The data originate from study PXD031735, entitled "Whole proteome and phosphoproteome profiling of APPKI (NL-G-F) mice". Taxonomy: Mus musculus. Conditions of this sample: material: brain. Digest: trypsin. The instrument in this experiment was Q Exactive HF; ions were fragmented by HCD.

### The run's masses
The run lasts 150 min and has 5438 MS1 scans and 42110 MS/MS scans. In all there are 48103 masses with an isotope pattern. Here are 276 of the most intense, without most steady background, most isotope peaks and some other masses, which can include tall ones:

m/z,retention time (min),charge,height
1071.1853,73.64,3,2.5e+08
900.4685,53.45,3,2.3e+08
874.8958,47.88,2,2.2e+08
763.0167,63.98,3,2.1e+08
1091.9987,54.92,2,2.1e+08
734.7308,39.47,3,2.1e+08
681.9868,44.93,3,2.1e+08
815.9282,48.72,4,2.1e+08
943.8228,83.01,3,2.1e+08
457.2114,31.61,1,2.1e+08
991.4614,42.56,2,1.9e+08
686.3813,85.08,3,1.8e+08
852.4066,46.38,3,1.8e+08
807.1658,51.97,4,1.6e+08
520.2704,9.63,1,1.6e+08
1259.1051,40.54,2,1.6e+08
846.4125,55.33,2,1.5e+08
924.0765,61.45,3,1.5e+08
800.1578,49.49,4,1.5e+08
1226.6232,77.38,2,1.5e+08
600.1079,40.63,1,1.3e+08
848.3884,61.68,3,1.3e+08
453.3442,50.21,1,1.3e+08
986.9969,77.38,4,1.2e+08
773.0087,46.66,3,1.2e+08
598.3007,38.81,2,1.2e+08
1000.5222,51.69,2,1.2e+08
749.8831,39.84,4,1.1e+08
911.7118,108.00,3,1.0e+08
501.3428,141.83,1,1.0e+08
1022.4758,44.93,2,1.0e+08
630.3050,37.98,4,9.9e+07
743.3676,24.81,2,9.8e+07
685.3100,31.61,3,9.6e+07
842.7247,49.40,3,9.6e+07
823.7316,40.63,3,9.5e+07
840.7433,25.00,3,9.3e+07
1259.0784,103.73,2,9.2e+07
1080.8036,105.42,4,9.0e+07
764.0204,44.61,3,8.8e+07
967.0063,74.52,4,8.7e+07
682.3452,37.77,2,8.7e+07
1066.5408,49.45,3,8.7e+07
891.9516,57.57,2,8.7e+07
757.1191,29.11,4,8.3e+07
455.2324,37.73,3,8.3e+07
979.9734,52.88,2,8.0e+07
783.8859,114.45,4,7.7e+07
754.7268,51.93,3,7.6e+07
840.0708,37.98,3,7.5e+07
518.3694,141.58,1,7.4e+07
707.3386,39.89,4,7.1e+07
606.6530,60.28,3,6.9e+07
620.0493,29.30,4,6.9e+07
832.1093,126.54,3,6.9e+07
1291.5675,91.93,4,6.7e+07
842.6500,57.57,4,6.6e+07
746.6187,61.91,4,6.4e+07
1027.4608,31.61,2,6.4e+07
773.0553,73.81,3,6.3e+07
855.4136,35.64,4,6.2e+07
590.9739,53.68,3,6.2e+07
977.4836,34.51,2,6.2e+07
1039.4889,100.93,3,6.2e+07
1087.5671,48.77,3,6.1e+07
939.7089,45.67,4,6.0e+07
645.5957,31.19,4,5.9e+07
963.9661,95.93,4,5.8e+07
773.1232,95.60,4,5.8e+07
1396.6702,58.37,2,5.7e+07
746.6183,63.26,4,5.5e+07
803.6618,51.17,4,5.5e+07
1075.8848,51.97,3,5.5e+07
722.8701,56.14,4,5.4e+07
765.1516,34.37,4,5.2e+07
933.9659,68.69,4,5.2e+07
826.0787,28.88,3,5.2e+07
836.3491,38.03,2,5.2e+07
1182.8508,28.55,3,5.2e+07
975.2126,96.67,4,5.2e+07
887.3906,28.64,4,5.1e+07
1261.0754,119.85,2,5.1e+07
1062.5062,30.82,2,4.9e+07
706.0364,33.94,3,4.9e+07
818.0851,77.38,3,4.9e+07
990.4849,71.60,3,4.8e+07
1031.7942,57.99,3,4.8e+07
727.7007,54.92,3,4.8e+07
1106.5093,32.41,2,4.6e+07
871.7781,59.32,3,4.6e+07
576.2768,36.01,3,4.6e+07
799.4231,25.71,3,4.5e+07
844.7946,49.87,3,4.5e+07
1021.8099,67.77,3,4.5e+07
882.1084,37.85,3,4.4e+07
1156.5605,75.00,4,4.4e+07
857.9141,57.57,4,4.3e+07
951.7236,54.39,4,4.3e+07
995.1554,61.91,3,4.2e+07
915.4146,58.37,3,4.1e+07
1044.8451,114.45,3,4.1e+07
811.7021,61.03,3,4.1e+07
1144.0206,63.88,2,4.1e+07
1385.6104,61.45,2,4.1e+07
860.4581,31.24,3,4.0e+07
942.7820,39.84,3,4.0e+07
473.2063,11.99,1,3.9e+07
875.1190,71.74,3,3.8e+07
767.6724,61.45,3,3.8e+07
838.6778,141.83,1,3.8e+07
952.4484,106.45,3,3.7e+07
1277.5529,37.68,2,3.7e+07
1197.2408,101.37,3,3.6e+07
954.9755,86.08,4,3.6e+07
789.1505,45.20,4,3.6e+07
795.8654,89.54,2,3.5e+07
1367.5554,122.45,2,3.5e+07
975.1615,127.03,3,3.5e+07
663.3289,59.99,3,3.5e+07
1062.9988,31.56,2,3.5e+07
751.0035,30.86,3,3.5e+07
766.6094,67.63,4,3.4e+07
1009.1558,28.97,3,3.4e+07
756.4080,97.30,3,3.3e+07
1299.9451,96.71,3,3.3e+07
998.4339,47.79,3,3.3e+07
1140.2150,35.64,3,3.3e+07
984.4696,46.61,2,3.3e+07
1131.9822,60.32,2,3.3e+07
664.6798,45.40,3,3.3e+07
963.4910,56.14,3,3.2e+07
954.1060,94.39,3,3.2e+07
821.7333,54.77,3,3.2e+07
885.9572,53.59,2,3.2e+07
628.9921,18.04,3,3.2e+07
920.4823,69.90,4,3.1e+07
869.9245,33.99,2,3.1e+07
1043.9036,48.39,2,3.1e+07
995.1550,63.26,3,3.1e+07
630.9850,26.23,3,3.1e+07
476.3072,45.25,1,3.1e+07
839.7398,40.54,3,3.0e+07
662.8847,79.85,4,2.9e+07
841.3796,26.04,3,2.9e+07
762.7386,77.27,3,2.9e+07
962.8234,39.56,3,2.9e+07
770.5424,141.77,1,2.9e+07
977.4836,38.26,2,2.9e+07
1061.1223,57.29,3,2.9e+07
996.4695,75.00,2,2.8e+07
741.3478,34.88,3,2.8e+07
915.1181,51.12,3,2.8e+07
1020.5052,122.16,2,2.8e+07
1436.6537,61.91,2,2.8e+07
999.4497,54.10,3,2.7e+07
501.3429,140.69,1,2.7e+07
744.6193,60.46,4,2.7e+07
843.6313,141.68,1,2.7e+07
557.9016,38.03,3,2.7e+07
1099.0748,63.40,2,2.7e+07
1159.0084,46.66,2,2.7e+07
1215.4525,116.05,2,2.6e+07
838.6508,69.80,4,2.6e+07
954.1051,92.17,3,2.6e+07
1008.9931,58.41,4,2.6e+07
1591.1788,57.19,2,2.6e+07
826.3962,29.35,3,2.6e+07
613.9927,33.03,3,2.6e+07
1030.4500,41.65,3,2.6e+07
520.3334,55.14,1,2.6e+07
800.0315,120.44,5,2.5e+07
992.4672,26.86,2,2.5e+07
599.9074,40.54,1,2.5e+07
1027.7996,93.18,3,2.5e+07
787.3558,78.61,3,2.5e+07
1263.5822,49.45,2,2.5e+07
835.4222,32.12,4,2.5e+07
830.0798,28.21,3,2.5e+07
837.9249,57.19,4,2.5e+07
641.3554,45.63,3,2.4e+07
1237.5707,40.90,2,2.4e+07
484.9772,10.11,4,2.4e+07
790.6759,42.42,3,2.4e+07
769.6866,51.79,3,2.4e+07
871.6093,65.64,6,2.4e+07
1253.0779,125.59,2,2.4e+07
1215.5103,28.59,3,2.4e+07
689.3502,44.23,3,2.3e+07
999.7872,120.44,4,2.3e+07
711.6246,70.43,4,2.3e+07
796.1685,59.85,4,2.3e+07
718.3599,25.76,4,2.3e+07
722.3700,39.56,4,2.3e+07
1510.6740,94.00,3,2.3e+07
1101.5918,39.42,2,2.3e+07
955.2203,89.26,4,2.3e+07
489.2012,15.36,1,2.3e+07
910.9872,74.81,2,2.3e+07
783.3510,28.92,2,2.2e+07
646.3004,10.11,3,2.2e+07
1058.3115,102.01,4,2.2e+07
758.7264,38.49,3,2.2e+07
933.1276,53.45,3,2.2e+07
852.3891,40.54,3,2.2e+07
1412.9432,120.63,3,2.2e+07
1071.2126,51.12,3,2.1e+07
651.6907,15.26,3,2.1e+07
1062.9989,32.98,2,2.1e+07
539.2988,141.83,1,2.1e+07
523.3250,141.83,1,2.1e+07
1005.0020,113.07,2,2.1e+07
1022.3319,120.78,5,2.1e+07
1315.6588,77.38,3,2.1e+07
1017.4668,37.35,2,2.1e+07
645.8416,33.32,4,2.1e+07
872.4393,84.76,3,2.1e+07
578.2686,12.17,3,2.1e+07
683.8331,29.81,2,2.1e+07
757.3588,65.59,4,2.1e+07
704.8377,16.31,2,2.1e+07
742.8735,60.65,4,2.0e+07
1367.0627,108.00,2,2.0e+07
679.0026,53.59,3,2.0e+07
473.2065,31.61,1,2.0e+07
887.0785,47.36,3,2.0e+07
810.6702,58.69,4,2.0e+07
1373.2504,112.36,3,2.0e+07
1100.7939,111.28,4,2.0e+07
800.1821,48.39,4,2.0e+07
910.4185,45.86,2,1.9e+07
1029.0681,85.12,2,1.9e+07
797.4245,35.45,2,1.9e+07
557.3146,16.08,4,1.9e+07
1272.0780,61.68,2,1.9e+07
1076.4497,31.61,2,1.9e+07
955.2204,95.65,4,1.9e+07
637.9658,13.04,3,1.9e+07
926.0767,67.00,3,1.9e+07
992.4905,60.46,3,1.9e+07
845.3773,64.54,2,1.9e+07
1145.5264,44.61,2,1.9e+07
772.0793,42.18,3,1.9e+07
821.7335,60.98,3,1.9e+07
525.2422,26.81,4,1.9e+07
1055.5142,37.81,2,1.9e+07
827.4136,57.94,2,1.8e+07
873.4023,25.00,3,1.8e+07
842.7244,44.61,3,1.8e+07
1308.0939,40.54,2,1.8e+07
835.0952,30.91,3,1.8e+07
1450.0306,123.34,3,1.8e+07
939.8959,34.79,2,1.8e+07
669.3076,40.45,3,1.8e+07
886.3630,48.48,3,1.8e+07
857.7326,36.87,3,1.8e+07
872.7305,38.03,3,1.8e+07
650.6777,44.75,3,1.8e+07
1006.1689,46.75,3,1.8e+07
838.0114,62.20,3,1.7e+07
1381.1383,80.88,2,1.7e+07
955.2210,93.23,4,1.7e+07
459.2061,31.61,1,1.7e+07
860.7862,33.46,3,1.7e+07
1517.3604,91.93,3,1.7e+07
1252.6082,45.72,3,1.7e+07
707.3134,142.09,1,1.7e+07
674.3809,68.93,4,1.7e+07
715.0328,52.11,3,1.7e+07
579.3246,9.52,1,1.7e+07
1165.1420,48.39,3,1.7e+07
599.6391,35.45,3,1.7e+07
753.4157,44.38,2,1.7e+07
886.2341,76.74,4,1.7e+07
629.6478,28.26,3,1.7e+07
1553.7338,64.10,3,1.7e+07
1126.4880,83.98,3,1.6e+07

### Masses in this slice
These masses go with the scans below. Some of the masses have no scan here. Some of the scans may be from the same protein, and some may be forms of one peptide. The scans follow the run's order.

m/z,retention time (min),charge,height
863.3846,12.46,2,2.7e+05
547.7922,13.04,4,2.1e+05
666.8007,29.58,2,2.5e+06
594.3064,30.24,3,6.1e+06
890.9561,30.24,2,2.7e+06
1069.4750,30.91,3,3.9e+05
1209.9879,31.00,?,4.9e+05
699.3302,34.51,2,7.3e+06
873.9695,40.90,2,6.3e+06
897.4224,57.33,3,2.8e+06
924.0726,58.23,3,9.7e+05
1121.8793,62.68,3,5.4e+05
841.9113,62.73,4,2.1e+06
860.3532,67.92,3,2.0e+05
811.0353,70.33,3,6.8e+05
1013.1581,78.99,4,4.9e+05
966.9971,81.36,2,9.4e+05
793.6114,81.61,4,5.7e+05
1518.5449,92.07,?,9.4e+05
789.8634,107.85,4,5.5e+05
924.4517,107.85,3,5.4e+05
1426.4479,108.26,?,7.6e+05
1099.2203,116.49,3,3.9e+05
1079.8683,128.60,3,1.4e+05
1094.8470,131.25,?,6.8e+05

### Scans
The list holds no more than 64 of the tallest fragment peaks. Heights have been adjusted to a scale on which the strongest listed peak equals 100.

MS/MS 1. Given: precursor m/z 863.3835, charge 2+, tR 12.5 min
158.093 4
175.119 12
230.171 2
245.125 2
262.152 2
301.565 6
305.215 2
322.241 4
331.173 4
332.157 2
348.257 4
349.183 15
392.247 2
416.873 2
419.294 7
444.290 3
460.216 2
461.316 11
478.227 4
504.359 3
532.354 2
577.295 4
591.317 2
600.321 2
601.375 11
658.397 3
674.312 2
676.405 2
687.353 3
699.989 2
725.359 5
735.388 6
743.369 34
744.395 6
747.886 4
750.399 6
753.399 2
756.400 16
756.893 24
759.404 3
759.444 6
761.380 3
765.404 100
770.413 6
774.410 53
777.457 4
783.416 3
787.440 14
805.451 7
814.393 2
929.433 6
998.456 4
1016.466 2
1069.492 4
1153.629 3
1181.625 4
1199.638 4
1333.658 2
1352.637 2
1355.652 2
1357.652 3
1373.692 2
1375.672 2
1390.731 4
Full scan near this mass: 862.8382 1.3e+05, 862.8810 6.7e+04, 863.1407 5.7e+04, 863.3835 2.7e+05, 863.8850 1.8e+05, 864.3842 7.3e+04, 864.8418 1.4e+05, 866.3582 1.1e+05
Likeliest peptide: (tmtpro)-RAS(ph)GEPS(ph)VESSR (confidence 95%)
Ions assigned: y1-NH3+ = 158.093, y1+ = 175.119, y2-NH3+ = 245.125, y2+ = 262.152, intact tag = 305.215, y3-H2O+ = 331.173, y3-NH3+ = 332.157, y3+ = 349.183, y4-H2O+ = 460.216, b1+ = 461.316, y4+ = 478.227, a2+ = 504.359, b2+ = 532.354, y5+ = 577.295, b3-H3PO4+ = 601.375, b4-H3PO4+ = 658.397, y7-H3PO4+ = 743.369, b5-H3PO4+ = 787.440, prec-H3PO4++ = 814.393, y9-H3PO4+ = 929.433

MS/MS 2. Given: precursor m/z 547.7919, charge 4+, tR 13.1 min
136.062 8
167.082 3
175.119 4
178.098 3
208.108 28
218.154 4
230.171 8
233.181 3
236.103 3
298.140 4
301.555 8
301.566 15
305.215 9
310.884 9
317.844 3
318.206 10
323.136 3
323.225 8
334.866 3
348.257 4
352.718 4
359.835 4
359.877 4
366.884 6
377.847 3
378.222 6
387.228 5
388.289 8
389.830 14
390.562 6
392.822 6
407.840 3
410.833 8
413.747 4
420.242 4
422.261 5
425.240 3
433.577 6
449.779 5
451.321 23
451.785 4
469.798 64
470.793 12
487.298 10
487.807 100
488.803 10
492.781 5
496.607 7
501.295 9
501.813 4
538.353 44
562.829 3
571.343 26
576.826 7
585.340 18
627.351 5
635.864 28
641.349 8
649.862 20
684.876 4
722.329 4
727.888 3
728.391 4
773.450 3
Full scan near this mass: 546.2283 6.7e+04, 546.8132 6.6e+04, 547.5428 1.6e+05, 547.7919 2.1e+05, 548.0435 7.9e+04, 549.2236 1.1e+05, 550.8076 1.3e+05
Likeliest peptide: (tmtpro)-RRPESAPAESS(ph)PSK(tmtpro) selected as M+1 (confidence 75%); (tmtpro)-RRPESAPAES(ph)SPSK(tmtpro) selected as M+1 (confidence 10%)
Same sequence; the site is what is uncertain.
Ions assigned (best match): int. PAE = 298.140, intact tag = 305.215, y3++ = 318.206, y4-H3PO4++ = 352.718, b7+++ = 366.884, b8+++ = 390.562, b4-NH3++ = 413.747, b4++ = 422.261, b9+++ = 433.577, y1+ = 451.321, b6-NH3++ = 492.781, b6++ = 501.295, y2+ = 538.353, b8-NH3++ = 576.826, b8++ = 585.340, b9-NH3++ = 641.349, b9++ = 649.862, b11-H3PO4++ = 727.888, b11-H3PO4++ M+1 = 728.391

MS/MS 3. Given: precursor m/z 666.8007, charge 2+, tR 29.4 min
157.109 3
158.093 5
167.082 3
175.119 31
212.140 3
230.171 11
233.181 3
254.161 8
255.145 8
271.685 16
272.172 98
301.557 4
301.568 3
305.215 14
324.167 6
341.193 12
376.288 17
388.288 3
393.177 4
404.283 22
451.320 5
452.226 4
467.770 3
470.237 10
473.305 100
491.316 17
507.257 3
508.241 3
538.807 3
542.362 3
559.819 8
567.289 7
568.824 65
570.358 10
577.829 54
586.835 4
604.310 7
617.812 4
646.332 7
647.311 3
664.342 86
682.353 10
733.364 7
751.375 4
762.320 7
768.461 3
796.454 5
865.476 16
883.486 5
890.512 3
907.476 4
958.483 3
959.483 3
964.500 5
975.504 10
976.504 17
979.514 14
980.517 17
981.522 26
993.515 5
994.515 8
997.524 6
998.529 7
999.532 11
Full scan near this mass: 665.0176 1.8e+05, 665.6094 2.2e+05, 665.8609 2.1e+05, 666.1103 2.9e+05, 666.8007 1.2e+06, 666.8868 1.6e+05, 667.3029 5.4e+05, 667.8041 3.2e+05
Likeliest peptide: (tmtpro)-VS(ph)PPES(ph)PR (confidence 99%)
Ions assigned: y1-H2O+ = 157.109, y1-NH3+ = 158.093, y1+ = 175.119, y2-H2O+ = 254.161, y2-NH3+ = 255.145, y2+ = 272.172, intact tag = 305.215, y3-H3PO4+ = 341.193, a1+ = 376.288, b1+ = 404.283, y4-H3PO4+ = 470.237, b2-H3PO4+ = 473.305, y5-H3PO4+ = 567.289, b3-H3PO4+ = 570.358, prec-H3PO4++ = 617.812, y6-H3PO4+ = 664.342, y6+ = 762.320, b5-H3PO4+ = 796.454

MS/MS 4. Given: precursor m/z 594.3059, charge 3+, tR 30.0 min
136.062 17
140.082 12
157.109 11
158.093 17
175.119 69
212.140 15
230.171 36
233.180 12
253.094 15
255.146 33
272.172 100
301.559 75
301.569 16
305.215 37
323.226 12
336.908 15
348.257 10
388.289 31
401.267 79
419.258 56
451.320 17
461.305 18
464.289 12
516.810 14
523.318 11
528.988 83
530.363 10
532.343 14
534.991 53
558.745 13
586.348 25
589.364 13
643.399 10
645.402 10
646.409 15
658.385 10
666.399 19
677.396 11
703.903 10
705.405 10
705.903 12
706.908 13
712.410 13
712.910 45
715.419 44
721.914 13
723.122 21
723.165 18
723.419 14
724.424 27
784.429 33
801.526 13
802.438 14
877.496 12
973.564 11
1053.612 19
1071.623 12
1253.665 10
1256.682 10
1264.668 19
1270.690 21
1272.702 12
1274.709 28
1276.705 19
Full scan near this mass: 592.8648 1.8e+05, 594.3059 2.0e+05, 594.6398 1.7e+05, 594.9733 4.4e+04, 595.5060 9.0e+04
Likeliest peptide: (tmtpro)-NLGS(ph)GS(ph)PK(tmtpro)PR (confidence 99%)
Ions assigned: y1-H2O+ = 157.109, y1-NH3+ = 158.093, y1+ = 175.119, y2-NH3+ = 255.146, y2+ = 272.172, intact tag = 305.215, y4++ = 401.267, b1+ = 419.258, y6-H3PO4++ = 464.289, b2+ = 532.343, b3+ = 589.364, b4-H3PO4+ = 658.385, y4+ = 801.526, y9-H3PO4+ = 1264.668

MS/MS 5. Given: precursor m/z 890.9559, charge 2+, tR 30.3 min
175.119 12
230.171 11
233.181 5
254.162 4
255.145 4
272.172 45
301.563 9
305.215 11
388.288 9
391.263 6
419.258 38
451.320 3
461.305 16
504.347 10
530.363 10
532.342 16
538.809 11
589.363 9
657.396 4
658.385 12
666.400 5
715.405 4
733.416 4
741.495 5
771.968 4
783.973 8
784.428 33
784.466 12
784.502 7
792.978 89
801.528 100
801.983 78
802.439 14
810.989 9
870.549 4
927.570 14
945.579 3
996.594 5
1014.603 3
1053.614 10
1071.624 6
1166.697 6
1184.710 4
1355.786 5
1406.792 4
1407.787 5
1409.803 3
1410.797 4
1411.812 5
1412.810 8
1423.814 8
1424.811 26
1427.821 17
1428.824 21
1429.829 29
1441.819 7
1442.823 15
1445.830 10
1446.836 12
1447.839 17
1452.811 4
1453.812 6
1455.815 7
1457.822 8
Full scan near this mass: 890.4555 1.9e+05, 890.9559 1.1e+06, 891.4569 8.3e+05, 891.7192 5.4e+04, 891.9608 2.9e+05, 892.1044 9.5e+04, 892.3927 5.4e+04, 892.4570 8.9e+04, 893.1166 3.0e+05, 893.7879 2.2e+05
Same neutral mass as scan 4, in a different charge state and at about the same time. Shared peaks include scan 4's b1+, b2+, b3+, y1+, y2+ and y4+.
Likeliest peptide: (tmtpro)-NLGS(ph)GS(ph)PK(tmtpro)PR (confidence 99%)
Ions assigned: y1+ = 175.119, y2-H2O+ = 254.162, y2-NH3+ = 255.145, y2+ = 272.172, intact tag = 305.215, a1+ = 391.263, b1+ = 419.258, a2+ = 504.347, b2+ = 532.342, b3+ = 589.363, b4-H3PO4+ = 658.385, b5-H3PO4+ = 715.405, y4-NH3+ = 784.502, y4+ = 801.528, y5-H3PO4+ = 870.549, y6-H3PO4+ = 927.570

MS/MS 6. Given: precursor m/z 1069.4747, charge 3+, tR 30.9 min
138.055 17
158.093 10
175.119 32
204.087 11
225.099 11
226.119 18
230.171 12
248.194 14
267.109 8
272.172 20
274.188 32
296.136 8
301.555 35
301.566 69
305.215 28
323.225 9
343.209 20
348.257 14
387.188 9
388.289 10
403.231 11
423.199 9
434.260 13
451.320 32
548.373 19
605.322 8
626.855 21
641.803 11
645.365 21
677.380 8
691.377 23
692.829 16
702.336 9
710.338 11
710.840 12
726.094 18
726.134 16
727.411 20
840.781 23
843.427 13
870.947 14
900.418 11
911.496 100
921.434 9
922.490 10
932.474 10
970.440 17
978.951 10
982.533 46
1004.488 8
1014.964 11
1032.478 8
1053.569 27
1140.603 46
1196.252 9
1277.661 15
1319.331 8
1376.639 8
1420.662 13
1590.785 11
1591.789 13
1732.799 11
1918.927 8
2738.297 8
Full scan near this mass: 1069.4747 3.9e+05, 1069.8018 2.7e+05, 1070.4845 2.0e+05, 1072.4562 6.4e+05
Likeliest peptide: (tmtpro)-S(ph)RDESAS(ph)ETSTPSEHSAAPSPQVEVR selected as M+1 (confidence 20%); (tmtpro)-S(ph)RDESASETST(ph)PSEHSAAPSPQVEVR selected as M+1 (confidence 20%); (tmtpro)-S(ph)RDESASETS(ph)TPSEHSAAPSPQVEVR selected as M+1 (confidence 20%); (tmtpro)-S(ph)RDESASET(ph)STPSEHSAAPSPQVEVR selected as M+1 (confidence 10%)
Same sequence; the site is what is uncertain.
Ions assigned (best match): y1-NH3+ = 158.093, y1+ = 175.119, y2+ = 274.188, int. HSA = 296.136, intact tag = 305.215, int. TSTP = 387.188, y3+ = 403.231, b3-H3PO4+ = 645.365, y6+ = 727.411, y8+ = 911.496, b6-H3PO4+ = 932.474, y9+ = 982.533, y10+ = 1053.569, y11+ = 1140.603, y12+ = 1277.661, y15+ = 1590.785, y15+ M+1 = 1591.789

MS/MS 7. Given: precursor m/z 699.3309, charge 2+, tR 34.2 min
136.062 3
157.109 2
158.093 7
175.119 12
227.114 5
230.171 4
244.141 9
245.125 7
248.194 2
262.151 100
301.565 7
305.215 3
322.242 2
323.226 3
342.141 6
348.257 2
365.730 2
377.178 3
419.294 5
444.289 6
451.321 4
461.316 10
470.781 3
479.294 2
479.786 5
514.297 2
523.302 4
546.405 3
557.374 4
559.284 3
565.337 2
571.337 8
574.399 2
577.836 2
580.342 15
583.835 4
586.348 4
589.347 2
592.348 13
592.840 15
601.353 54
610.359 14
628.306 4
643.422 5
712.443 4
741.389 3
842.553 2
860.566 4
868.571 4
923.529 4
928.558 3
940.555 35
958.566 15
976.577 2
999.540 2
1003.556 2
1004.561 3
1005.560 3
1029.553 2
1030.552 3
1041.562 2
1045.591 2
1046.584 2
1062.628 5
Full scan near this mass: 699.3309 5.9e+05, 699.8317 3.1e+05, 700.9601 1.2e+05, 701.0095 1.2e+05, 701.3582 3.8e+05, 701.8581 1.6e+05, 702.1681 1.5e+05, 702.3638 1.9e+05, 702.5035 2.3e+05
Likeliest peptide: (tmtpro)-RIS(ph)S(ph)LDSR (confidence 60%); (tmtpro)-RIS(ph)SLDS(ph)R (confidence 35%)
Same sequence; the site is what is uncertain.
Ions assigned (best match): y1-H2O+ = 157.109, y1-NH3+ = 158.093, y1+ = 175.119, y2-H2O+ = 244.141, y2-NH3+ = 245.125, y2+ = 262.151, intact tag = 305.215, y3+ = 377.178, b1+ = 461.316, a2+ = 546.405, b2-NH3+ = 557.374, y5-H3PO4+ = 559.284, b2+ = 574.399, b3-H3PO4+ = 643.422

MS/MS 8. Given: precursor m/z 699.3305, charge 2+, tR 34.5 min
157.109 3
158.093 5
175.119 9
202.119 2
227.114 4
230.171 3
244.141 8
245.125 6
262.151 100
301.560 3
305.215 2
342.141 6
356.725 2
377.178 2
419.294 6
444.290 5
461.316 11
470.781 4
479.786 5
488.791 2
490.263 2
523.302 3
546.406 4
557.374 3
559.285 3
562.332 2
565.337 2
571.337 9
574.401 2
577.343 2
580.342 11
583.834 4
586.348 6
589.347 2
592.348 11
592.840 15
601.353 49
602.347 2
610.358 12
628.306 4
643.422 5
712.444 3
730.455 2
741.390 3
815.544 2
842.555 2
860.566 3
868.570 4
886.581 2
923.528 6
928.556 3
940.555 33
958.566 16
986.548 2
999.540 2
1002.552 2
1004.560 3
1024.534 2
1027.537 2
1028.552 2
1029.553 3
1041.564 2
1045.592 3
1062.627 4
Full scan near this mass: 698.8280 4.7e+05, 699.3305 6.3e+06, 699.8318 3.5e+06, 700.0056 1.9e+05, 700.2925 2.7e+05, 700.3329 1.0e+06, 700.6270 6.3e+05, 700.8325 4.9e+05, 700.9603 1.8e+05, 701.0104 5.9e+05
Likeliest peptide: (tmtpro)-RIS(ph)S(ph)LDSR (confidence 90%); (tmtpro)-RIS(ph)SLDS(ph)R (confidence 10%)
Same sequence; the site is what is uncertain.
Ions assigned (best match): y1-H2O+ = 157.109, y1-NH3+ = 158.093, y1+ = 175.119, y2-H2O+ = 244.141, y2-NH3+ = 245.125, y2+ = 262.151, intact tag = 305.215, y3+ = 377.178, b1+ = 461.316, y4+ = 490.263, a2+ = 546.406, b2-NH3+ = 557.374, y5-H3PO4+ = 559.285, b2+ = 574.401, b3-H3PO4+ = 643.422

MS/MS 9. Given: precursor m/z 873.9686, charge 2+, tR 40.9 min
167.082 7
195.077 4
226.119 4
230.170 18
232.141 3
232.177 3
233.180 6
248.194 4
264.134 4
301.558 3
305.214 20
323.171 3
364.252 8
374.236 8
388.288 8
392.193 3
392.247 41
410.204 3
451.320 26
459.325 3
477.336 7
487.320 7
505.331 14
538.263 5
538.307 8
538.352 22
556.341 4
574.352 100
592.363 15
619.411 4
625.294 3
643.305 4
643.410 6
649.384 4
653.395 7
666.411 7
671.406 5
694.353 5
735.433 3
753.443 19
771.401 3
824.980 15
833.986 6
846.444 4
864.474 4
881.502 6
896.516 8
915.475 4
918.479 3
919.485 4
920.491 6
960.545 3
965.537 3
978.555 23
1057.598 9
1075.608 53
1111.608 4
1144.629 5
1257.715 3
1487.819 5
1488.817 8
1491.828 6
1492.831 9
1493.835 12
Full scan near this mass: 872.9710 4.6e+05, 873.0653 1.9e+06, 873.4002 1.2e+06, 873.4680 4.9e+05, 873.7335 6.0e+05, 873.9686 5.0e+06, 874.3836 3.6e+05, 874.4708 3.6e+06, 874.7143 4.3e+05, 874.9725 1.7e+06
Likeliest peptide: (tmtpro)-SLS(ph)PPQSQSK(tmtpro) (confidence 99%)
Ions assigned: int. PQ = 226.119, intact tag = 305.214, int. PPQ = 323.171, a1+ = 364.252, b1+ = 392.247, int. PPQS = 410.204, y1+ = 451.320, a2+ = 477.336, b2-H2O+ = 487.320, b2+ = 505.331, int. PPQSQ = 538.263, y7++ = 538.307, y2+ = 538.352, b3-H3PO4+ = 574.352, int. PPQSQS = 625.294, y3-NH3+ = 649.384, y3+ = 666.411, b4-H3PO4+ = 671.406, y4-H2O+ = 735.433, y4+ = 753.443, prec-H3PO4++ = 824.980, y5-NH3+ = 864.474, y5+ = 881.502, b6-H3PO4+ = 896.516, y6-H2O+ = 960.545, y6+ = 978.555, y7-H2O+ = 1057.598, y7+ = 1075.608, b8-H3PO4+ = 1111.608, y8-H3PO4+ = 1144.629, y9-H3PO4+ = 1257.715

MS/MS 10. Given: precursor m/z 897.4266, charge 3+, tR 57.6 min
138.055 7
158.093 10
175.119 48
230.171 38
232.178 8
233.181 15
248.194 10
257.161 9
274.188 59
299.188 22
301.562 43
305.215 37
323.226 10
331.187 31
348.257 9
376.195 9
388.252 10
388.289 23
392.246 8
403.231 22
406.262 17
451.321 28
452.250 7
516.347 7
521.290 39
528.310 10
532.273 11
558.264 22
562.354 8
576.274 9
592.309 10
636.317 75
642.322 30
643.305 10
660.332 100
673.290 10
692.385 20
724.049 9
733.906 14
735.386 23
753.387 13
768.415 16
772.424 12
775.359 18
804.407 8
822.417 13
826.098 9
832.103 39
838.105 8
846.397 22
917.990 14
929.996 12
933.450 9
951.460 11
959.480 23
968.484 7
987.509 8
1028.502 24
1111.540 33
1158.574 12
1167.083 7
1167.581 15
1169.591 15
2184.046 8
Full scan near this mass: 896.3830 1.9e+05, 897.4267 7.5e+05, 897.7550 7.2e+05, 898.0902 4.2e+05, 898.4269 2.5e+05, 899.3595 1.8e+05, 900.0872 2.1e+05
Likeliest peptide: (tmtpro)-TDDVSEK(tmtpro)T(ph)S(ph)LADQEEVR (confidence 90%)
Ions assigned: y1-NH3+ = 158.093, y1+ = 175.119, y2-NH3+ = 257.161, y2+ = 274.188, intact tag = 305.215, y3+ = 403.231, b1+ = 406.262, b2+ = 521.290, y4+ = 532.273, int. EK(tmtpro) = 562.354, b3+ = 636.317, y5-H2O+ = 642.322, y5-NH3+ = 643.305, y5+ = 660.332, b7++ = 692.385, b8-H3PO4++ = 733.906, b4+ = 735.386, y6+ = 775.359, b5-H2O+ = 804.407, b5+ = 822.417, y7+ = 846.397, b6-H2O+ = 933.450, b6+ = 951.460, y8+ = 959.480, y9-H3PO4+ = 1028.502

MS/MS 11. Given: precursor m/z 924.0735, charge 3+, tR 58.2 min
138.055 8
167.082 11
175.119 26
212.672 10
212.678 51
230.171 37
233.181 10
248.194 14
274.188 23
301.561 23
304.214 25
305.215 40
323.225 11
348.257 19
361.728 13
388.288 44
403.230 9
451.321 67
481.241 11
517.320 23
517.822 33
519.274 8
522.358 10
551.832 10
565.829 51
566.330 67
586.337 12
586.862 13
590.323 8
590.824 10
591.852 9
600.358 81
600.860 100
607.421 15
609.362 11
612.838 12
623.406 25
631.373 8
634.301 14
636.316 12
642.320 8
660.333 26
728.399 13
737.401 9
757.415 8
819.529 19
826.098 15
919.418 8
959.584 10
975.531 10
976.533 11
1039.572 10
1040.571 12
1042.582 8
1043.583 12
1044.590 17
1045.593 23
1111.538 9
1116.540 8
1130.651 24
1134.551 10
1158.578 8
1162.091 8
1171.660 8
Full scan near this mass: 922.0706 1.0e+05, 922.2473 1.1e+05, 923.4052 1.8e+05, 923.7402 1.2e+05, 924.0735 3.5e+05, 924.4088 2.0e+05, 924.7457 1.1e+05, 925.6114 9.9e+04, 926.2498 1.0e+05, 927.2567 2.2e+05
Likeliest peptide: (tmtpro)-TDDVS(ph)EK(tmtpro)T(ph)S(ph)LADQEEVR (confidence 30%)
Ions assigned: y1+ = 175.119, y2+ = 274.188, intact tag = 305.215, y3+ = 403.230, b3+ = 636.316, y5-H2O+ = 642.320, y5+ = 660.333

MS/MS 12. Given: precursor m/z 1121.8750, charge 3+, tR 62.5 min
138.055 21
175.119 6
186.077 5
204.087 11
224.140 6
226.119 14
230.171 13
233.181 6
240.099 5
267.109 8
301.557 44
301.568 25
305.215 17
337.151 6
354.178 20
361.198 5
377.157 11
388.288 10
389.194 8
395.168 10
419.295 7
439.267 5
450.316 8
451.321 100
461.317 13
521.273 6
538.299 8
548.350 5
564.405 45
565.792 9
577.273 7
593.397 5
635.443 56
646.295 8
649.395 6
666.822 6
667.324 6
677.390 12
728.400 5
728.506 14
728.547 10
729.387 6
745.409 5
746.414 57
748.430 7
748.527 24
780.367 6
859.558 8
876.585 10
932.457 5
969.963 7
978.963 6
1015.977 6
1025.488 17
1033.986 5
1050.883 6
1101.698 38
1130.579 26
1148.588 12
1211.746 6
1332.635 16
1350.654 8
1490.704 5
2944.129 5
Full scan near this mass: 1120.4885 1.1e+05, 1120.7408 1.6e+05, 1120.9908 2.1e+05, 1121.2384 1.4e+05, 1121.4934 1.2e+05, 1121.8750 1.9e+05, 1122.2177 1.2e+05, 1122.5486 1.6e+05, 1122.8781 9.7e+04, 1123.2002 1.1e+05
Likeliest peptide: (tmtpro)-RSES(ph)PTADSDASS(ph)LHEQPQQIAIK(tmtpro) (confidence 75%); (tmtpro)-RSES(ph)PTADSDAS(ph)SLHEQPQQIAIK(tmtpro) (confidence 15%)
Same sequence; the site is what is uncertain.
Ions assigned (best match): int. QP = 226.119, int. HE = 267.109, intact tag = 305.215, int. QPQ = 354.178, int. HEQ-H2O = 377.157, int. HEQ = 395.168, y1+ = 451.321, b1+ = 461.317, int. PQQIA = 538.299, b2+ = 548.350, y2+ = 564.405, b8-H3PO4++ = 565.792, y3+ = 635.443, a3+ = 649.395, b10-H3PO4++ = 666.822, b10-H3PO4++ M+1 = 667.324, b3+ = 677.390, b4-H3PO4+ = 746.414, y10++ = 748.430, y4+ = 748.527, y5-NH3+ = 859.558, y5+ = 876.585, y7+ = 1101.698, b8-H3PO4+ = 1130.579, b10-H3PO4+ = 1332.635, b12-H3PO4+ = 1490.704

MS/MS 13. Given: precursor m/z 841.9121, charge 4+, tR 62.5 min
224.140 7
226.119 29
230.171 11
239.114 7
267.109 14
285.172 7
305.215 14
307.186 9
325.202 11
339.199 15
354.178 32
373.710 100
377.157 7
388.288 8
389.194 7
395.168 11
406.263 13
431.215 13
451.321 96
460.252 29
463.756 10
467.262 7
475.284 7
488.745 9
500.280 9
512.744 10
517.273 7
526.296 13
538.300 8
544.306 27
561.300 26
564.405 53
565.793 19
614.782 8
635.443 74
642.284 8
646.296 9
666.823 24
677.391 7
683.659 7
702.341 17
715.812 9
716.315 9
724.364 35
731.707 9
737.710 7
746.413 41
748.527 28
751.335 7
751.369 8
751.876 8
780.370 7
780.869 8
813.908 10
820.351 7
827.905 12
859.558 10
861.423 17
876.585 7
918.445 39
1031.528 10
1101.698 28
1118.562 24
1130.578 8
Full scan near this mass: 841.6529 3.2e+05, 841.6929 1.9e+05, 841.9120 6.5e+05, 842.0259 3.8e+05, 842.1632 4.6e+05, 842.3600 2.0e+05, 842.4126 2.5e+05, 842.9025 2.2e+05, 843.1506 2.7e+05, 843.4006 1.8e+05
Likeliest peptide: (tmtpro)-RSES(ph)PTADSDASS(ph)LHEQPQQIAIK(tmtpro) selected as M+1 (confidence 55%); (tmtpro)-RSES(ph)PTADSDAS(ph)SLHEQPQQIAIK(tmtpro) selected as M+1 (confidence 35%)
Same sequence; the site is what is uncertain.
Ions assigned (best match): int. QP = 226.119, int. HE-CO = 239.114, int. HE = 267.109, intact tag = 305.215, b3++ = 339.199, int. QPQ = 354.178, b4-H3PO4++ = 373.710, int. HEQ-H2O = 377.157, int. HEQ = 395.168, y1+ = 451.321, int. PQQI = 467.262, b6-H2O++ = 512.744, int. PQQIA = 538.300, y2+ = 564.405, b8-H3PO4++ = 565.793, b8++ = 614.782, y3+ = 635.443, b10-H3PO4++ = 666.823, b3+ = 677.391, b11-H3PO4++ = 702.341, b10++ = 715.812, b10++ M+1 = 716.315, b4-H3PO4+ = 746.413, y4+ = 748.527, b11++ = 751.335, y5-NH3+ = 859.558, y5+ = 876.585, y7+ = 1101.698, b8-H3PO4+ = 1130.578

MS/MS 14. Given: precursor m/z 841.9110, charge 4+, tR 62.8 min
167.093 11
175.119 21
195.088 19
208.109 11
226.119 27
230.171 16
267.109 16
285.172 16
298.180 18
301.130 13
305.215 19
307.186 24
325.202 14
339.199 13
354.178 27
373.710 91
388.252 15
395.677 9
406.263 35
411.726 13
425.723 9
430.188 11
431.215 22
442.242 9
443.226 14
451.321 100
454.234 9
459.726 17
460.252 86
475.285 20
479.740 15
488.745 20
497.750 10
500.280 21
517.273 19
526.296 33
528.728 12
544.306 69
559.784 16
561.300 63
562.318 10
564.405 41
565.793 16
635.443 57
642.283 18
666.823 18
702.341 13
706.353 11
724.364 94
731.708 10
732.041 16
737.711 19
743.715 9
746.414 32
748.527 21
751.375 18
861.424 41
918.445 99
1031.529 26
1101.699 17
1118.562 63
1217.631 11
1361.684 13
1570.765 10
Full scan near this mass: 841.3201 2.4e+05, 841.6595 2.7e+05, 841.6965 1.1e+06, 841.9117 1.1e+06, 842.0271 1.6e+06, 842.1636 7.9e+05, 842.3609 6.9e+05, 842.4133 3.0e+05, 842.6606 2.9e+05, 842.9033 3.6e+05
Likeliest peptide: (tmtpro)-RSES(ph)PTADSDASS(ph)LHEQPQQIAIK(tmtpro) selected as M+1 (confidence 50%); (tmtpro)-RSES(ph)PTADSDAS(ph)SLHEQPQQIAIK(tmtpro) selected as M+1 (confidence 40%)
Same sequence; the site is what is uncertain.
Ions assigned (best match): intact tag = 305.215, b3++ = 339.199, int. QPQ = 354.178, b4-H3PO4++ = 373.710, y1+ = 451.321, y2+ = 564.405, b8-H3PO4++ = 565.793, y3+ = 635.443, b10-H3PO4++ = 666.823, b11-H3PO4++ = 702.341, b4-H3PO4+ = 746.414, y4+ = 748.527, y7+ = 1101.699

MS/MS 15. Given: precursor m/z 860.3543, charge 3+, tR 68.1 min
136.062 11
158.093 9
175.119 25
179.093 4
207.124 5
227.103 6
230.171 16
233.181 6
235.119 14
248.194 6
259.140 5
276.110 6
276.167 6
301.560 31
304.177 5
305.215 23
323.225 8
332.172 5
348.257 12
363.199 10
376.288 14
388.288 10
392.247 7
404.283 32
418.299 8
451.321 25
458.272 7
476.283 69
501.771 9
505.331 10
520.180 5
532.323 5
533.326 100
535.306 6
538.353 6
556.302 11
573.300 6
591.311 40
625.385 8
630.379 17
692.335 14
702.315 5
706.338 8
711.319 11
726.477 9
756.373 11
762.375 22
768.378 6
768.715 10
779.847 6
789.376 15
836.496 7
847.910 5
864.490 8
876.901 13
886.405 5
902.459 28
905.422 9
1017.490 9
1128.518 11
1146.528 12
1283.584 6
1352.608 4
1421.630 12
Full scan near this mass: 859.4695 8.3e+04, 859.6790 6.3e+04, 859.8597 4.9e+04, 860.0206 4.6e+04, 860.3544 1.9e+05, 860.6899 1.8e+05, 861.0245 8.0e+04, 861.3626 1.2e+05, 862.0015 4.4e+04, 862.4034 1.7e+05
Likeliest peptide: (tmtpro)-VEPPHS(ph)S(ph)HEDLT(ph)DDLSTR (confidence 98%)
Ions assigned: y1-NH3+ = 158.093, y1+ = 175.119, int. PH-CO = 207.124, int. EP = 227.103, int. PH = 235.119, y2-NH3+ = 259.140, y2+ = 276.167, intact tag = 305.215, int. PPH = 332.172, y3+ = 363.199, a1+ = 376.288, b1+ = 404.283, y4-H2O+ = 458.272, y4+ = 476.283, a2+ = 505.331, b2+ = 533.326, y5-H2O+ = 573.300, y5+ = 591.311, b3+ = 630.379, y6+ = 706.338, y7-H3PO4+ = 789.376, a5+ = 836.496, b5+ = 864.490, y8-H3PO4+ = 902.459, y9-H3PO4+ = 1017.490, y10-H3PO4+ = 1146.528, y11-H3PO4+ = 1283.584

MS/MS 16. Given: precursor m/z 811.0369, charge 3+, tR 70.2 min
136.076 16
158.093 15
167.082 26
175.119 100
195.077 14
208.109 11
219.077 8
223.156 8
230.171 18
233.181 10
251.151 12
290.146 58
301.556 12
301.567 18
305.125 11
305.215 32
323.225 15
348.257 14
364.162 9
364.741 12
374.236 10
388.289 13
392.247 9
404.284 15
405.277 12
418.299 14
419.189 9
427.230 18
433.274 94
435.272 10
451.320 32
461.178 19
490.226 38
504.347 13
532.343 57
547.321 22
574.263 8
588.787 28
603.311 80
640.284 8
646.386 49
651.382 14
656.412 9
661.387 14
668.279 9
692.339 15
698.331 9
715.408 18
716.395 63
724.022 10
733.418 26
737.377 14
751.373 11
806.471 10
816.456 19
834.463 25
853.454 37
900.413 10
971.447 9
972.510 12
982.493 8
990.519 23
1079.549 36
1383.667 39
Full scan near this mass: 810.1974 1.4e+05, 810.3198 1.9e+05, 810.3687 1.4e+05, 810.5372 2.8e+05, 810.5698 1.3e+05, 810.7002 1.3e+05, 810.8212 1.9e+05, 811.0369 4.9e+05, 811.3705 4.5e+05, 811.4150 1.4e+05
Likeliest peptide: (tmtpro)-QVNSTSS(ph)PS(ph)PEHLLAEDR (confidence 65%); (tmtpro)-QVNSTS(ph)SPS(ph)PEHLLAEDR (confidence 35%)
Same sequence; the site is what is uncertain.
Ions assigned (best match): y1-NH3+ = 158.093, y1+ = 175.119, int. HL-CO = 223.156, int. HL = 251.151, y2+ = 290.146, intact tag = 305.215, int. PEH = 364.162, a1+ = 405.277, y3+ = 419.189, y7++ = 427.230, b1+ = 433.274, int. HLLA = 435.272, y4+ = 490.226, a2+ = 504.347, b2+ = 532.343, y5+ = 603.311, b3+ = 646.386, b4-H2O+ = 715.408, y6+ = 716.395, b4+ = 733.418, a5+ = 806.471, b5-H2O+ = 816.456, b5+ = 834.463, y7+ = 853.454, b14++ = 971.447, y8+ = 982.493, b7-H3PO4+ = 990.519, y9+ = 1079.549

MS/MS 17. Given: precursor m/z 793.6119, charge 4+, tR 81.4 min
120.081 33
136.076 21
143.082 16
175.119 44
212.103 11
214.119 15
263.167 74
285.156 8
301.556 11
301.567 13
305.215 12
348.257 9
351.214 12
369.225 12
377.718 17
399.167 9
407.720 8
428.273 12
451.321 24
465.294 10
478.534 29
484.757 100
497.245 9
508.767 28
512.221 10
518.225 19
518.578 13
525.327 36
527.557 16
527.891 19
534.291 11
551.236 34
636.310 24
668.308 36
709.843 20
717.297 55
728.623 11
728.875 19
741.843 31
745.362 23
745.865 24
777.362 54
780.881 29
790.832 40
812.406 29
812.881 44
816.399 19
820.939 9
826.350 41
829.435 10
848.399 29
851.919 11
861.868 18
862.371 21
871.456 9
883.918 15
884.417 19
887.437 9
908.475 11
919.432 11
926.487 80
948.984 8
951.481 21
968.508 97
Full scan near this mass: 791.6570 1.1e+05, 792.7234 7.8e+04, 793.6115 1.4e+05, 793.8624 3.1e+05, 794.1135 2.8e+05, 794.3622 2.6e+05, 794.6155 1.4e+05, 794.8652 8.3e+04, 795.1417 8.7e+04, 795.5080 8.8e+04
Likeliest peptide: (tmtpro)-RSHS(ph)FDM(ox)GDFAAAAAAVPGGYS(ph)PPRR (confidence 50%); (tmtpro)-RS(ph)HSFDM(ox)GDFAAAAAAVPGGYS(ph)PPRR (confidence 50%)
Same sequence; the site is what is uncertain.
Ions assigned (best match): imm F = 120.081, imm Y = 136.076, int. AA = 143.082, y1+ = 175.119, int. PGG = 212.103, int. AAA = 214.119, y4++ = 263.167, int. AAAA = 285.156, intact tag = 305.215, int. PPR = 351.214, b4-H3PO4++ = 377.718, y7-H3PO4++ = 407.720, y3+ = 428.273, b9+++ = 478.534, y9-H3PO4++ = 484.757, b6-H3PO4++ = 508.767, y4+ = 525.327, b10+++ = 527.557, b10+++ M+1 = 527.891, y10-H3PO4++ = 534.291, b11+++ = 551.236, b9-H3PO4++ = 668.308, b9++ = 717.297, b10-H3PO4++ = 741.843, b11-H3PO4++ = 777.362, b10++ = 790.832, b12-H3PO4++ = 812.881, y17-H3PO4++ = 820.939, b11++ = 826.350, b13-H3PO4++ = 848.399, b12++ = 861.868, b12++ M+1 = 862.371, y8-H3PO4+ = 871.456, b14-H3PO4++ = 883.918, b14-H3PO4++ M+1 = 884.417, b15-H3PO4++ = 919.432, y9-H3PO4+ = 968.508

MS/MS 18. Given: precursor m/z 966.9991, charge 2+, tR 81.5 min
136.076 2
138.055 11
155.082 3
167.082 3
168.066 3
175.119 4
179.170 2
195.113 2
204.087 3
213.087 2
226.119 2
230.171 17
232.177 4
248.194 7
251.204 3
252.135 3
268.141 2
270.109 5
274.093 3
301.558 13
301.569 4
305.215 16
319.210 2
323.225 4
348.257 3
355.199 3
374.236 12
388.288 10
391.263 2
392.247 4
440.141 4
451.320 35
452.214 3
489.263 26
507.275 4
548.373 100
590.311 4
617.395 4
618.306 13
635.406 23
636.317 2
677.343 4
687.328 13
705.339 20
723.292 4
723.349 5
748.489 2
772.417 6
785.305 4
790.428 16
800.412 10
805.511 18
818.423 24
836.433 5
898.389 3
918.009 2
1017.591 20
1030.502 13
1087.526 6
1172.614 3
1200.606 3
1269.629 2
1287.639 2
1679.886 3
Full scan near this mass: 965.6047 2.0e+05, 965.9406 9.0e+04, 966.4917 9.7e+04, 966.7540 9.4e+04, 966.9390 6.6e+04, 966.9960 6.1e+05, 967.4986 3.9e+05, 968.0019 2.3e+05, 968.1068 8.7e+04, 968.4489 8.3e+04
Likeliest peptide: (tmtpro)-SDES(ph)LPDGLSPK(tmtpro) (confidence 80%); (tmtpro)-S(ph)DESLPDGLSPK(tmtpro) (confidence 20%)
Same sequence; the site is what is uncertain.
Ions assigned (best match): int. PD = 213.087, int. PDG = 270.109, intact tag = 305.215, int. GLSP = 355.199, b1+ = 392.247, y1+ = 451.320, b2-H2O+ = 489.263, b2+ = 507.275, y2+ = 548.373, y3-H2O+ = 617.395, b3-H2O+ = 618.306, y3+ = 635.406, b3+ = 636.317, b4-H3PO4+ = 705.339, y4+ = 748.489, b4-H2O+ = 785.305, y5+ = 805.511, b5-H3PO4+ = 818.423, b5-H2O+ = 898.389, prec-H3PO4++ = 918.009, y7+ = 1017.591, b7-H3PO4+ = 1030.502, b8-H3PO4+ = 1087.526, b9-H3PO4+ = 1200.606, b10-H3PO4+ = 1287.639

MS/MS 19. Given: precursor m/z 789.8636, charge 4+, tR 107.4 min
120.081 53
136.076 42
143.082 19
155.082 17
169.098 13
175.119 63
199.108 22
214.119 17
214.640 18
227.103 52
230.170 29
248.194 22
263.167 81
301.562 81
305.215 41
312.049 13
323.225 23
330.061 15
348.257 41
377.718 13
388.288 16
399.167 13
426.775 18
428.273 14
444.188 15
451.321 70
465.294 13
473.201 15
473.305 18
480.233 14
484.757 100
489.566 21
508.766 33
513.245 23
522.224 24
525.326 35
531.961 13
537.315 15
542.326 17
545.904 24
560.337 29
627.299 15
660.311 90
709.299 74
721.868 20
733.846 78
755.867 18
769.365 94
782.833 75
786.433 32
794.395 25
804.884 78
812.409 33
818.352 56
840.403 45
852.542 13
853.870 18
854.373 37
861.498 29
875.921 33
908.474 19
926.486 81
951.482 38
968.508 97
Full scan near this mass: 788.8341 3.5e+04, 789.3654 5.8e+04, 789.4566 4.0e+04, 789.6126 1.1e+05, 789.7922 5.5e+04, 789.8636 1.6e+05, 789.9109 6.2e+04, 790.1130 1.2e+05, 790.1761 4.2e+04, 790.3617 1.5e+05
Likeliest peptide: (tmtpro)-RSHS(ph)FDMGDFAAAAAAVPGGYS(ph)PPRR selected as M+1 (confidence 50%); (tmtpro)-RS(ph)HSFDMGDFAAAAAAVPGGYS(ph)PPRR selected as M+1 (confidence 40%)
Same sequence; the site is what is uncertain.
Ions assigned (best match): imm F = 120.081, imm Y = 136.076, int. AA = 143.082, int. PG = 155.082, y1+ = 175.119, int. AAA = 214.119, y3++ = 214.640, y4++ = 263.167, intact tag = 305.215, b4-H3PO4++ = 377.718, y3+ = 428.273, b9+++ = 473.201, y9-H3PO4++ = 484.757, b6-H3PO4++ = 508.766, b10+++ = 522.224, y4+ = 525.326, b11+++ = 545.904, b9-H3PO4++ = 660.311, b9++ = 709.299, b10-H3PO4++ = 733.846, b11-H3PO4++ = 769.365, b10++ = 782.833, b12-H3PO4++ = 804.884, b11++ = 818.352, b13-H3PO4++ = 840.403, b12++ = 853.870, b12++ M+1 = 854.373, b14-H3PO4++ = 875.921, y9-H3PO4+ = 968.508

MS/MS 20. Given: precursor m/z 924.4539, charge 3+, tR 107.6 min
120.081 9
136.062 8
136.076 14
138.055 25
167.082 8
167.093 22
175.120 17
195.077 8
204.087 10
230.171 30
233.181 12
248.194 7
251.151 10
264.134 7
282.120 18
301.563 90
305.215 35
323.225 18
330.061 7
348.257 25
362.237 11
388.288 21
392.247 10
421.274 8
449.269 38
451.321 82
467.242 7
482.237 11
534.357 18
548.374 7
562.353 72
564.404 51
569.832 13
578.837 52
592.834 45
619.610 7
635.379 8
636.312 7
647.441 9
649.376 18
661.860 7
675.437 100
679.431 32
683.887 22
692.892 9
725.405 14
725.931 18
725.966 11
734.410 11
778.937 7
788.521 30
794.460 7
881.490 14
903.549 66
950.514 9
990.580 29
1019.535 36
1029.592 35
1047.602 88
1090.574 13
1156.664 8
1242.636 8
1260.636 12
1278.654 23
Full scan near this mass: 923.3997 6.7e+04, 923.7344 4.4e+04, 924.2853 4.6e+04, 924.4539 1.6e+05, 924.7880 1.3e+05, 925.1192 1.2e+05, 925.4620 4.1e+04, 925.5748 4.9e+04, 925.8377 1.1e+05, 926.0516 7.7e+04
Likeliest peptide: (tmtpro)-GSIILDSGHLS(ph)TASS(ph)SDDLK(tmtpro) (confidence 45%); (tmtpro)-GSIILDSGHLSTAS(ph)S(ph)SDDLK(tmtpro) (confidence 20%); (tmtpro)-GSIILDSGHLST(ph)ASS(ph)SDDLK(tmtpro) (confidence 15%); (tmtpro)-GSIILDSGHLS(ph)TAS(ph)SSDDLK(tmtpro) (confidence 15%)
Same sequence; the site is what is uncertain.
Ions assigned (best match): int. HL = 251.151, int. SGH = 282.120, intact tag = 305.215, b1+ = 362.237, a2+ = 421.274, b2+ = 449.269, y1+ = 451.321, a3+ = 534.357, b3+ = 562.353, y2+ = 564.404, b9++ = 592.834, a4+ = 647.441, b10++ = 649.376, b4+ = 675.437, y3+ = 679.431, b11-H3PO4++ = 683.887, b12-H3PO4++ = 734.410, b5+ = 788.521, y4+ = 794.460, y5+ = 881.490, b6+ = 903.549, y6-H3PO4+ = 950.514, b7+ = 990.580, b8-H2O+ = 1029.592, b8+ = 1047.602

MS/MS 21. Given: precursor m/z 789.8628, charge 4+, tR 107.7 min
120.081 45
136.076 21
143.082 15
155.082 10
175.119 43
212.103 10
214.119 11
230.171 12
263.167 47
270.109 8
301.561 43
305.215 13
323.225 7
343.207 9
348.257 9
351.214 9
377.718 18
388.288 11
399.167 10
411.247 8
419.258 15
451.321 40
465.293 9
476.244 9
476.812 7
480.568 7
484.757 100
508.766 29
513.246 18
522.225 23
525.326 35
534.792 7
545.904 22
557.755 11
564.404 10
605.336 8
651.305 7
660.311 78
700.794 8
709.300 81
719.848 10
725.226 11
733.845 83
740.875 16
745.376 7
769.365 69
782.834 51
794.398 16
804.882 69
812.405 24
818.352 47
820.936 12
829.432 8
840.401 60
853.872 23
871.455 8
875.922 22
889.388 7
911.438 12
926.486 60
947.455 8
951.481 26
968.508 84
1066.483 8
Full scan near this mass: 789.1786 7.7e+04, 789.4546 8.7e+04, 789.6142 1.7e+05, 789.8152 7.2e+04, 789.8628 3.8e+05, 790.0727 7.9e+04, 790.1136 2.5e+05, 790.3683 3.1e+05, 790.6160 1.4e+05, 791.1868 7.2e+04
Likeliest peptide: (tmtpro)-RSHS(ph)FDMGDFAAAAAAVPGGYS(ph)PPRR selected as M+1 (confidence 75%); (tmtpro)-RS(ph)HSFDMGDFAAAAAAVPGGYS(ph)PPRR selected as M+1 (confidence 20%)
Same sequence; the site is what is uncertain.
Ions assigned (best match): imm F = 120.081, imm Y = 136.076, int. AA = 143.082, int. PG = 155.082, y1+ = 175.119, int. PGG = 212.103, int. AAA = 214.119, y4++ = 263.167, intact tag = 305.215, b3++ = 343.207, int. PPR = 351.214, b4-H3PO4++ = 377.718, y3-NH3+ = 411.247, y9-H3PO4++ = 484.757, b6-H3PO4++ = 508.766, b10+++ = 522.225, y4+ = 525.326, b11+++ = 545.904, b6++ = 557.755, b9-H3PO4++ = 660.311, b9++ = 709.300, b10-H3PO4++ = 733.845, b11-H3PO4++ = 769.365, b10++ = 782.834, b12-H3PO4++ = 804.882, b11++ = 818.352, y17-H3PO4++ = 820.936, b13-H3PO4++ = 840.401, b12++ = 853.872, y8-H3PO4+ = 871.455, b14-H3PO4++ = 875.922, b13++ = 889.388, b15-H3PO4++ = 911.438, y9-H3PO4+ = 968.508, y9+ = 1066.483

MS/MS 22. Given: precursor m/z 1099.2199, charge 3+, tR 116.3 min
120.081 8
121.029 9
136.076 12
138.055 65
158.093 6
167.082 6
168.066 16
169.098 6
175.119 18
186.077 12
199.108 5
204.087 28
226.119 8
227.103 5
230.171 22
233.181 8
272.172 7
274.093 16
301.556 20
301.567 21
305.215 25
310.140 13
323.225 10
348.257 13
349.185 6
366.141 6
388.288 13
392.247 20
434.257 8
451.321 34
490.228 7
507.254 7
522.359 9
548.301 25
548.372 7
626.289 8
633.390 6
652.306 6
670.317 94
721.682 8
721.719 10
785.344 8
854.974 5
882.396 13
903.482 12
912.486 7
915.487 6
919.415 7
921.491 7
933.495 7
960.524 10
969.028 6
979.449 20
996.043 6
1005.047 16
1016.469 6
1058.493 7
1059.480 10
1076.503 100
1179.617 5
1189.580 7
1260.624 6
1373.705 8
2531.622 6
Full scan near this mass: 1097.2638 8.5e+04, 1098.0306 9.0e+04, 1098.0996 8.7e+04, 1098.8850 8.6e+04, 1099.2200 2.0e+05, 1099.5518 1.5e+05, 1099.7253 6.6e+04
Likeliest peptide: (tmtpro)-SSS(ph)TGNLLDK(tmtpro)DDLALPPPDYGTSSR selected as M+1 (confidence 45%); (tmtpro)-SS(ph)STGNLLDK(tmtpro)DDLALPPPDYGTSSR selected as M+1 (confidence 30%); (tmtpro)-SSST(ph)GNLLDK(tmtpro)DDLALPPPDYGTSSR selected as M+1 (confidence 20%)
Same sequence; the site is what is uncertain.
Ions assigned (best match): imm Y = 136.076, y1-NH3+ = 158.093, y1+ = 175.119, intact tag = 305.215, int. PPD = 310.140, y3+ = 349.185, b1+ = 392.247, y9++ = 490.228, y5+ = 507.254, b3-H3PO4+ = 548.301, y6-H2O+ = 652.306, y6+ = 670.317, y7+ = 785.344, b11-H3PO4++ = 854.974, y8+ = 882.396, b12-H3PO4++ = 912.486, b7-H3PO4+ = 933.495, b13-H3PO4++ = 969.028, y9+ = 979.449, y10-H2O+ = 1058.493, y10-NH3+ = 1059.480, y10+ = 1076.503, y11+ = 1189.580, y12+ = 1260.624, y13+ = 1373.705

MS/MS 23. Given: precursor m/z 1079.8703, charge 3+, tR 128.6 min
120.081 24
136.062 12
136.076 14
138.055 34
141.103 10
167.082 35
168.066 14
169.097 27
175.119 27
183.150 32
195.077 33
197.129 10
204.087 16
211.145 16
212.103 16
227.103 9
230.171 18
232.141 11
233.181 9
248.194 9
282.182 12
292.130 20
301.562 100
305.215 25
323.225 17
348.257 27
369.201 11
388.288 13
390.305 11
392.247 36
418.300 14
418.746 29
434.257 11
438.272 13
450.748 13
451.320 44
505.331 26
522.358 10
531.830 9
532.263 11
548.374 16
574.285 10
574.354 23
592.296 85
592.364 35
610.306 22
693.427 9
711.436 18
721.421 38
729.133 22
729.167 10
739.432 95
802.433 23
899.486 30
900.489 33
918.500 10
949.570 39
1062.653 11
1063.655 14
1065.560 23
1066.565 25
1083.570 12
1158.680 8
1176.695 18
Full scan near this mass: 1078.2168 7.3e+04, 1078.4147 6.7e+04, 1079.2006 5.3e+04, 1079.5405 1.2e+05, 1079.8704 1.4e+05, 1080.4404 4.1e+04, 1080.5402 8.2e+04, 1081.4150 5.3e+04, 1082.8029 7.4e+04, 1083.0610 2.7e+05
Likeliest peptide: (tmtpro)-SLSFPILNPALSQSS(ph)QPSPPLPGS(ph)HGR selected as M+2 (confidence 35%); (tmtpro)-SLSFPILNPALS(ph)QSSQPSPPLPGS(ph)HGR selected as M+2 (confidence 25%); (tmtpro)-SLSFPILNPALSQS(ph)SQPSPPLPGS(ph)HGR selected as M+2 (confidence 25%); (tmtpro)-SLSFPILNPALSQSSQPS(ph)PPLPGS(ph)HGR selected as M+2 (confidence 15%)
Same sequence; the site is what is uncertain.
Ions assigned (best match): imm F = 120.081, y1+ = 175.119, y2+ = 232.141, int. PAL = 282.182, intact tag = 305.215, y3+ = 369.201, b1+ = 392.247, int. PILN = 438.272, b2+ = 505.331, b3-H2O+ = 574.354, y6-H3PO4+ = 592.296, b3+ = 592.364, a4+ = 711.436, b4-H2O+ = 721.421, b4+ = 739.432, y8-H3PO4+ = 802.433, y9-H3PO4+ = 899.486, y9-H3PO4+ M+1 = 900.489, b6+ = 949.570, b7+ = 1062.653, b7+ M+1 = 1063.655, y11-H3PO4+ = 1083.570, b8-H2O+ = 1158.680, b8+ = 1176.695

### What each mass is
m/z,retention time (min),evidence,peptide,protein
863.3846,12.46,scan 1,(tmtpro)-RAS(ph)GEPS(ph)VESSR,Dpysl2
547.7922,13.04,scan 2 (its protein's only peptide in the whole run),(tmtpro)-RRPESAPAESS(ph)PSK(tmtpro) selected as M+1 (site uncertain),Sos1 (rests on one peptide)
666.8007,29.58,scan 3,(tmtpro)-VS(ph)PPES(ph)PR,Rims1
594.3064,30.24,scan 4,(tmtpro)-NLGS(ph)GS(ph)PK(tmtpro)PR,Dpysl2
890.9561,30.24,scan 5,(tmtpro)-NLGS(ph)GS(ph)PK(tmtpro)PR,Dpysl2
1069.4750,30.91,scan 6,(tmtpro)-S(ph)RDESAS(ph)ETSTPSEHSAAPSPQVEVR selected as M+1 (only a guess),"Myo18a, if the peptide is right"
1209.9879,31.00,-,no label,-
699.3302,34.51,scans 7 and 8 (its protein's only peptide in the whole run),(tmtpro)-RIS(ph)S(ph)LDSR (site uncertain),Syt17 (rests on one peptide)
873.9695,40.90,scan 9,(tmtpro)-SLS(ph)PPQSQSK(tmtpro),Baiap2
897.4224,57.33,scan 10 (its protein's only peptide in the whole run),(tmtpro)-TDDVSEK(tmtpro)T(ph)S(ph)LADQEEVR,Atp8a1 (rests on one peptide)
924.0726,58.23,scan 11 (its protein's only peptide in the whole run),(tmtpro)-TDDVS(ph)EK(tmtpro)T(ph)S(ph)LADQEEVR (only a guess),"Atp8a1, if the peptide is right (rests on one peptide)"
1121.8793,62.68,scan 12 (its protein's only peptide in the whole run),(tmtpro)-RSES(ph)PTADSDASS(ph)LHEQPQQIAIK(tmtpro) (site uncertain),Mfap3l (rests on one peptide)
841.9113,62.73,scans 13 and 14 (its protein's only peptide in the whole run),(tmtpro)-RSES(ph)PTADSDASS(ph)LHEQPQQIAIK(tmtpro) selected as M+1 (site uncertain),Mfap3l (rests on one peptide)
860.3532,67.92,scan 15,(tmtpro)-VEPPHS(ph)S(ph)HEDLT(ph)DDLSTR,Tmem94
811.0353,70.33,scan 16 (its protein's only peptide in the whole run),(tmtpro)-QVNSTSS(ph)PS(ph)PEHLLAEDR (site uncertain),Uprt (rests on one peptide)
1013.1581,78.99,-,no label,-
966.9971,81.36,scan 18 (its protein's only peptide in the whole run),(tmtpro)-SDES(ph)LPDGLSPK(tmtpro) (site uncertain),Rnf214 (rests on one peptide)
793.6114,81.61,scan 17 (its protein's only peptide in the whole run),(tmtpro)-RSHS(ph)FDM(ox)GDFAAAAAAVPGGYS(ph)PPRR (site uncertain),Lrfn2 (rests on one peptide)
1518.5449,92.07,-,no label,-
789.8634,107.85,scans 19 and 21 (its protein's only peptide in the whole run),(tmtpro)-RSHS(ph)FDMGDFAAAAAAVPGGYS(ph)PPRR selected as M+1 (site uncertain),Lrfn2 (rests on one peptide)
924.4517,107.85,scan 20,(tmtpro)-GSIILDSGHLS(ph)TASS(ph)SDDLK(tmtpro) (site uncertain),Myo18a
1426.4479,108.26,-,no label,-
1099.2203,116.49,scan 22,(tmtpro)-SSS(ph)TGNLLDK(tmtpro)DDLALPPPDYGTSSR selected as M+1 (site uncertain),Baiap2
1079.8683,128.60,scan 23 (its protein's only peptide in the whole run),(tmtpro)-SLSFPILNPALSQSS(ph)QPSPPLPGS(ph)HGR selected as M+2 (site uncertain),Rnf214 (rests on one peptide)
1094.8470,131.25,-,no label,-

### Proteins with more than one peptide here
- Scans 1, 4 and 5: 2 peptides of Dihydropyrimidinase-related protein 2 (Dpysl2, A0AAQ4VMY7). These scans cover residues 22-31 and 84-95 of its 673 residues.
- Scans 9 and 22: 2 peptides of BAR/IMD domain-containing adapter protein 2 (Baiap2, Q8BKX1). These scans cover residues 324-333 and 453-477 of its 535 residues.
- Scans 18 and 23: 2 peptides of RING finger protein 214 (Rnf214, Q8BFU3). These scans cover residues 27-38 and 483-509 of its 668 residues.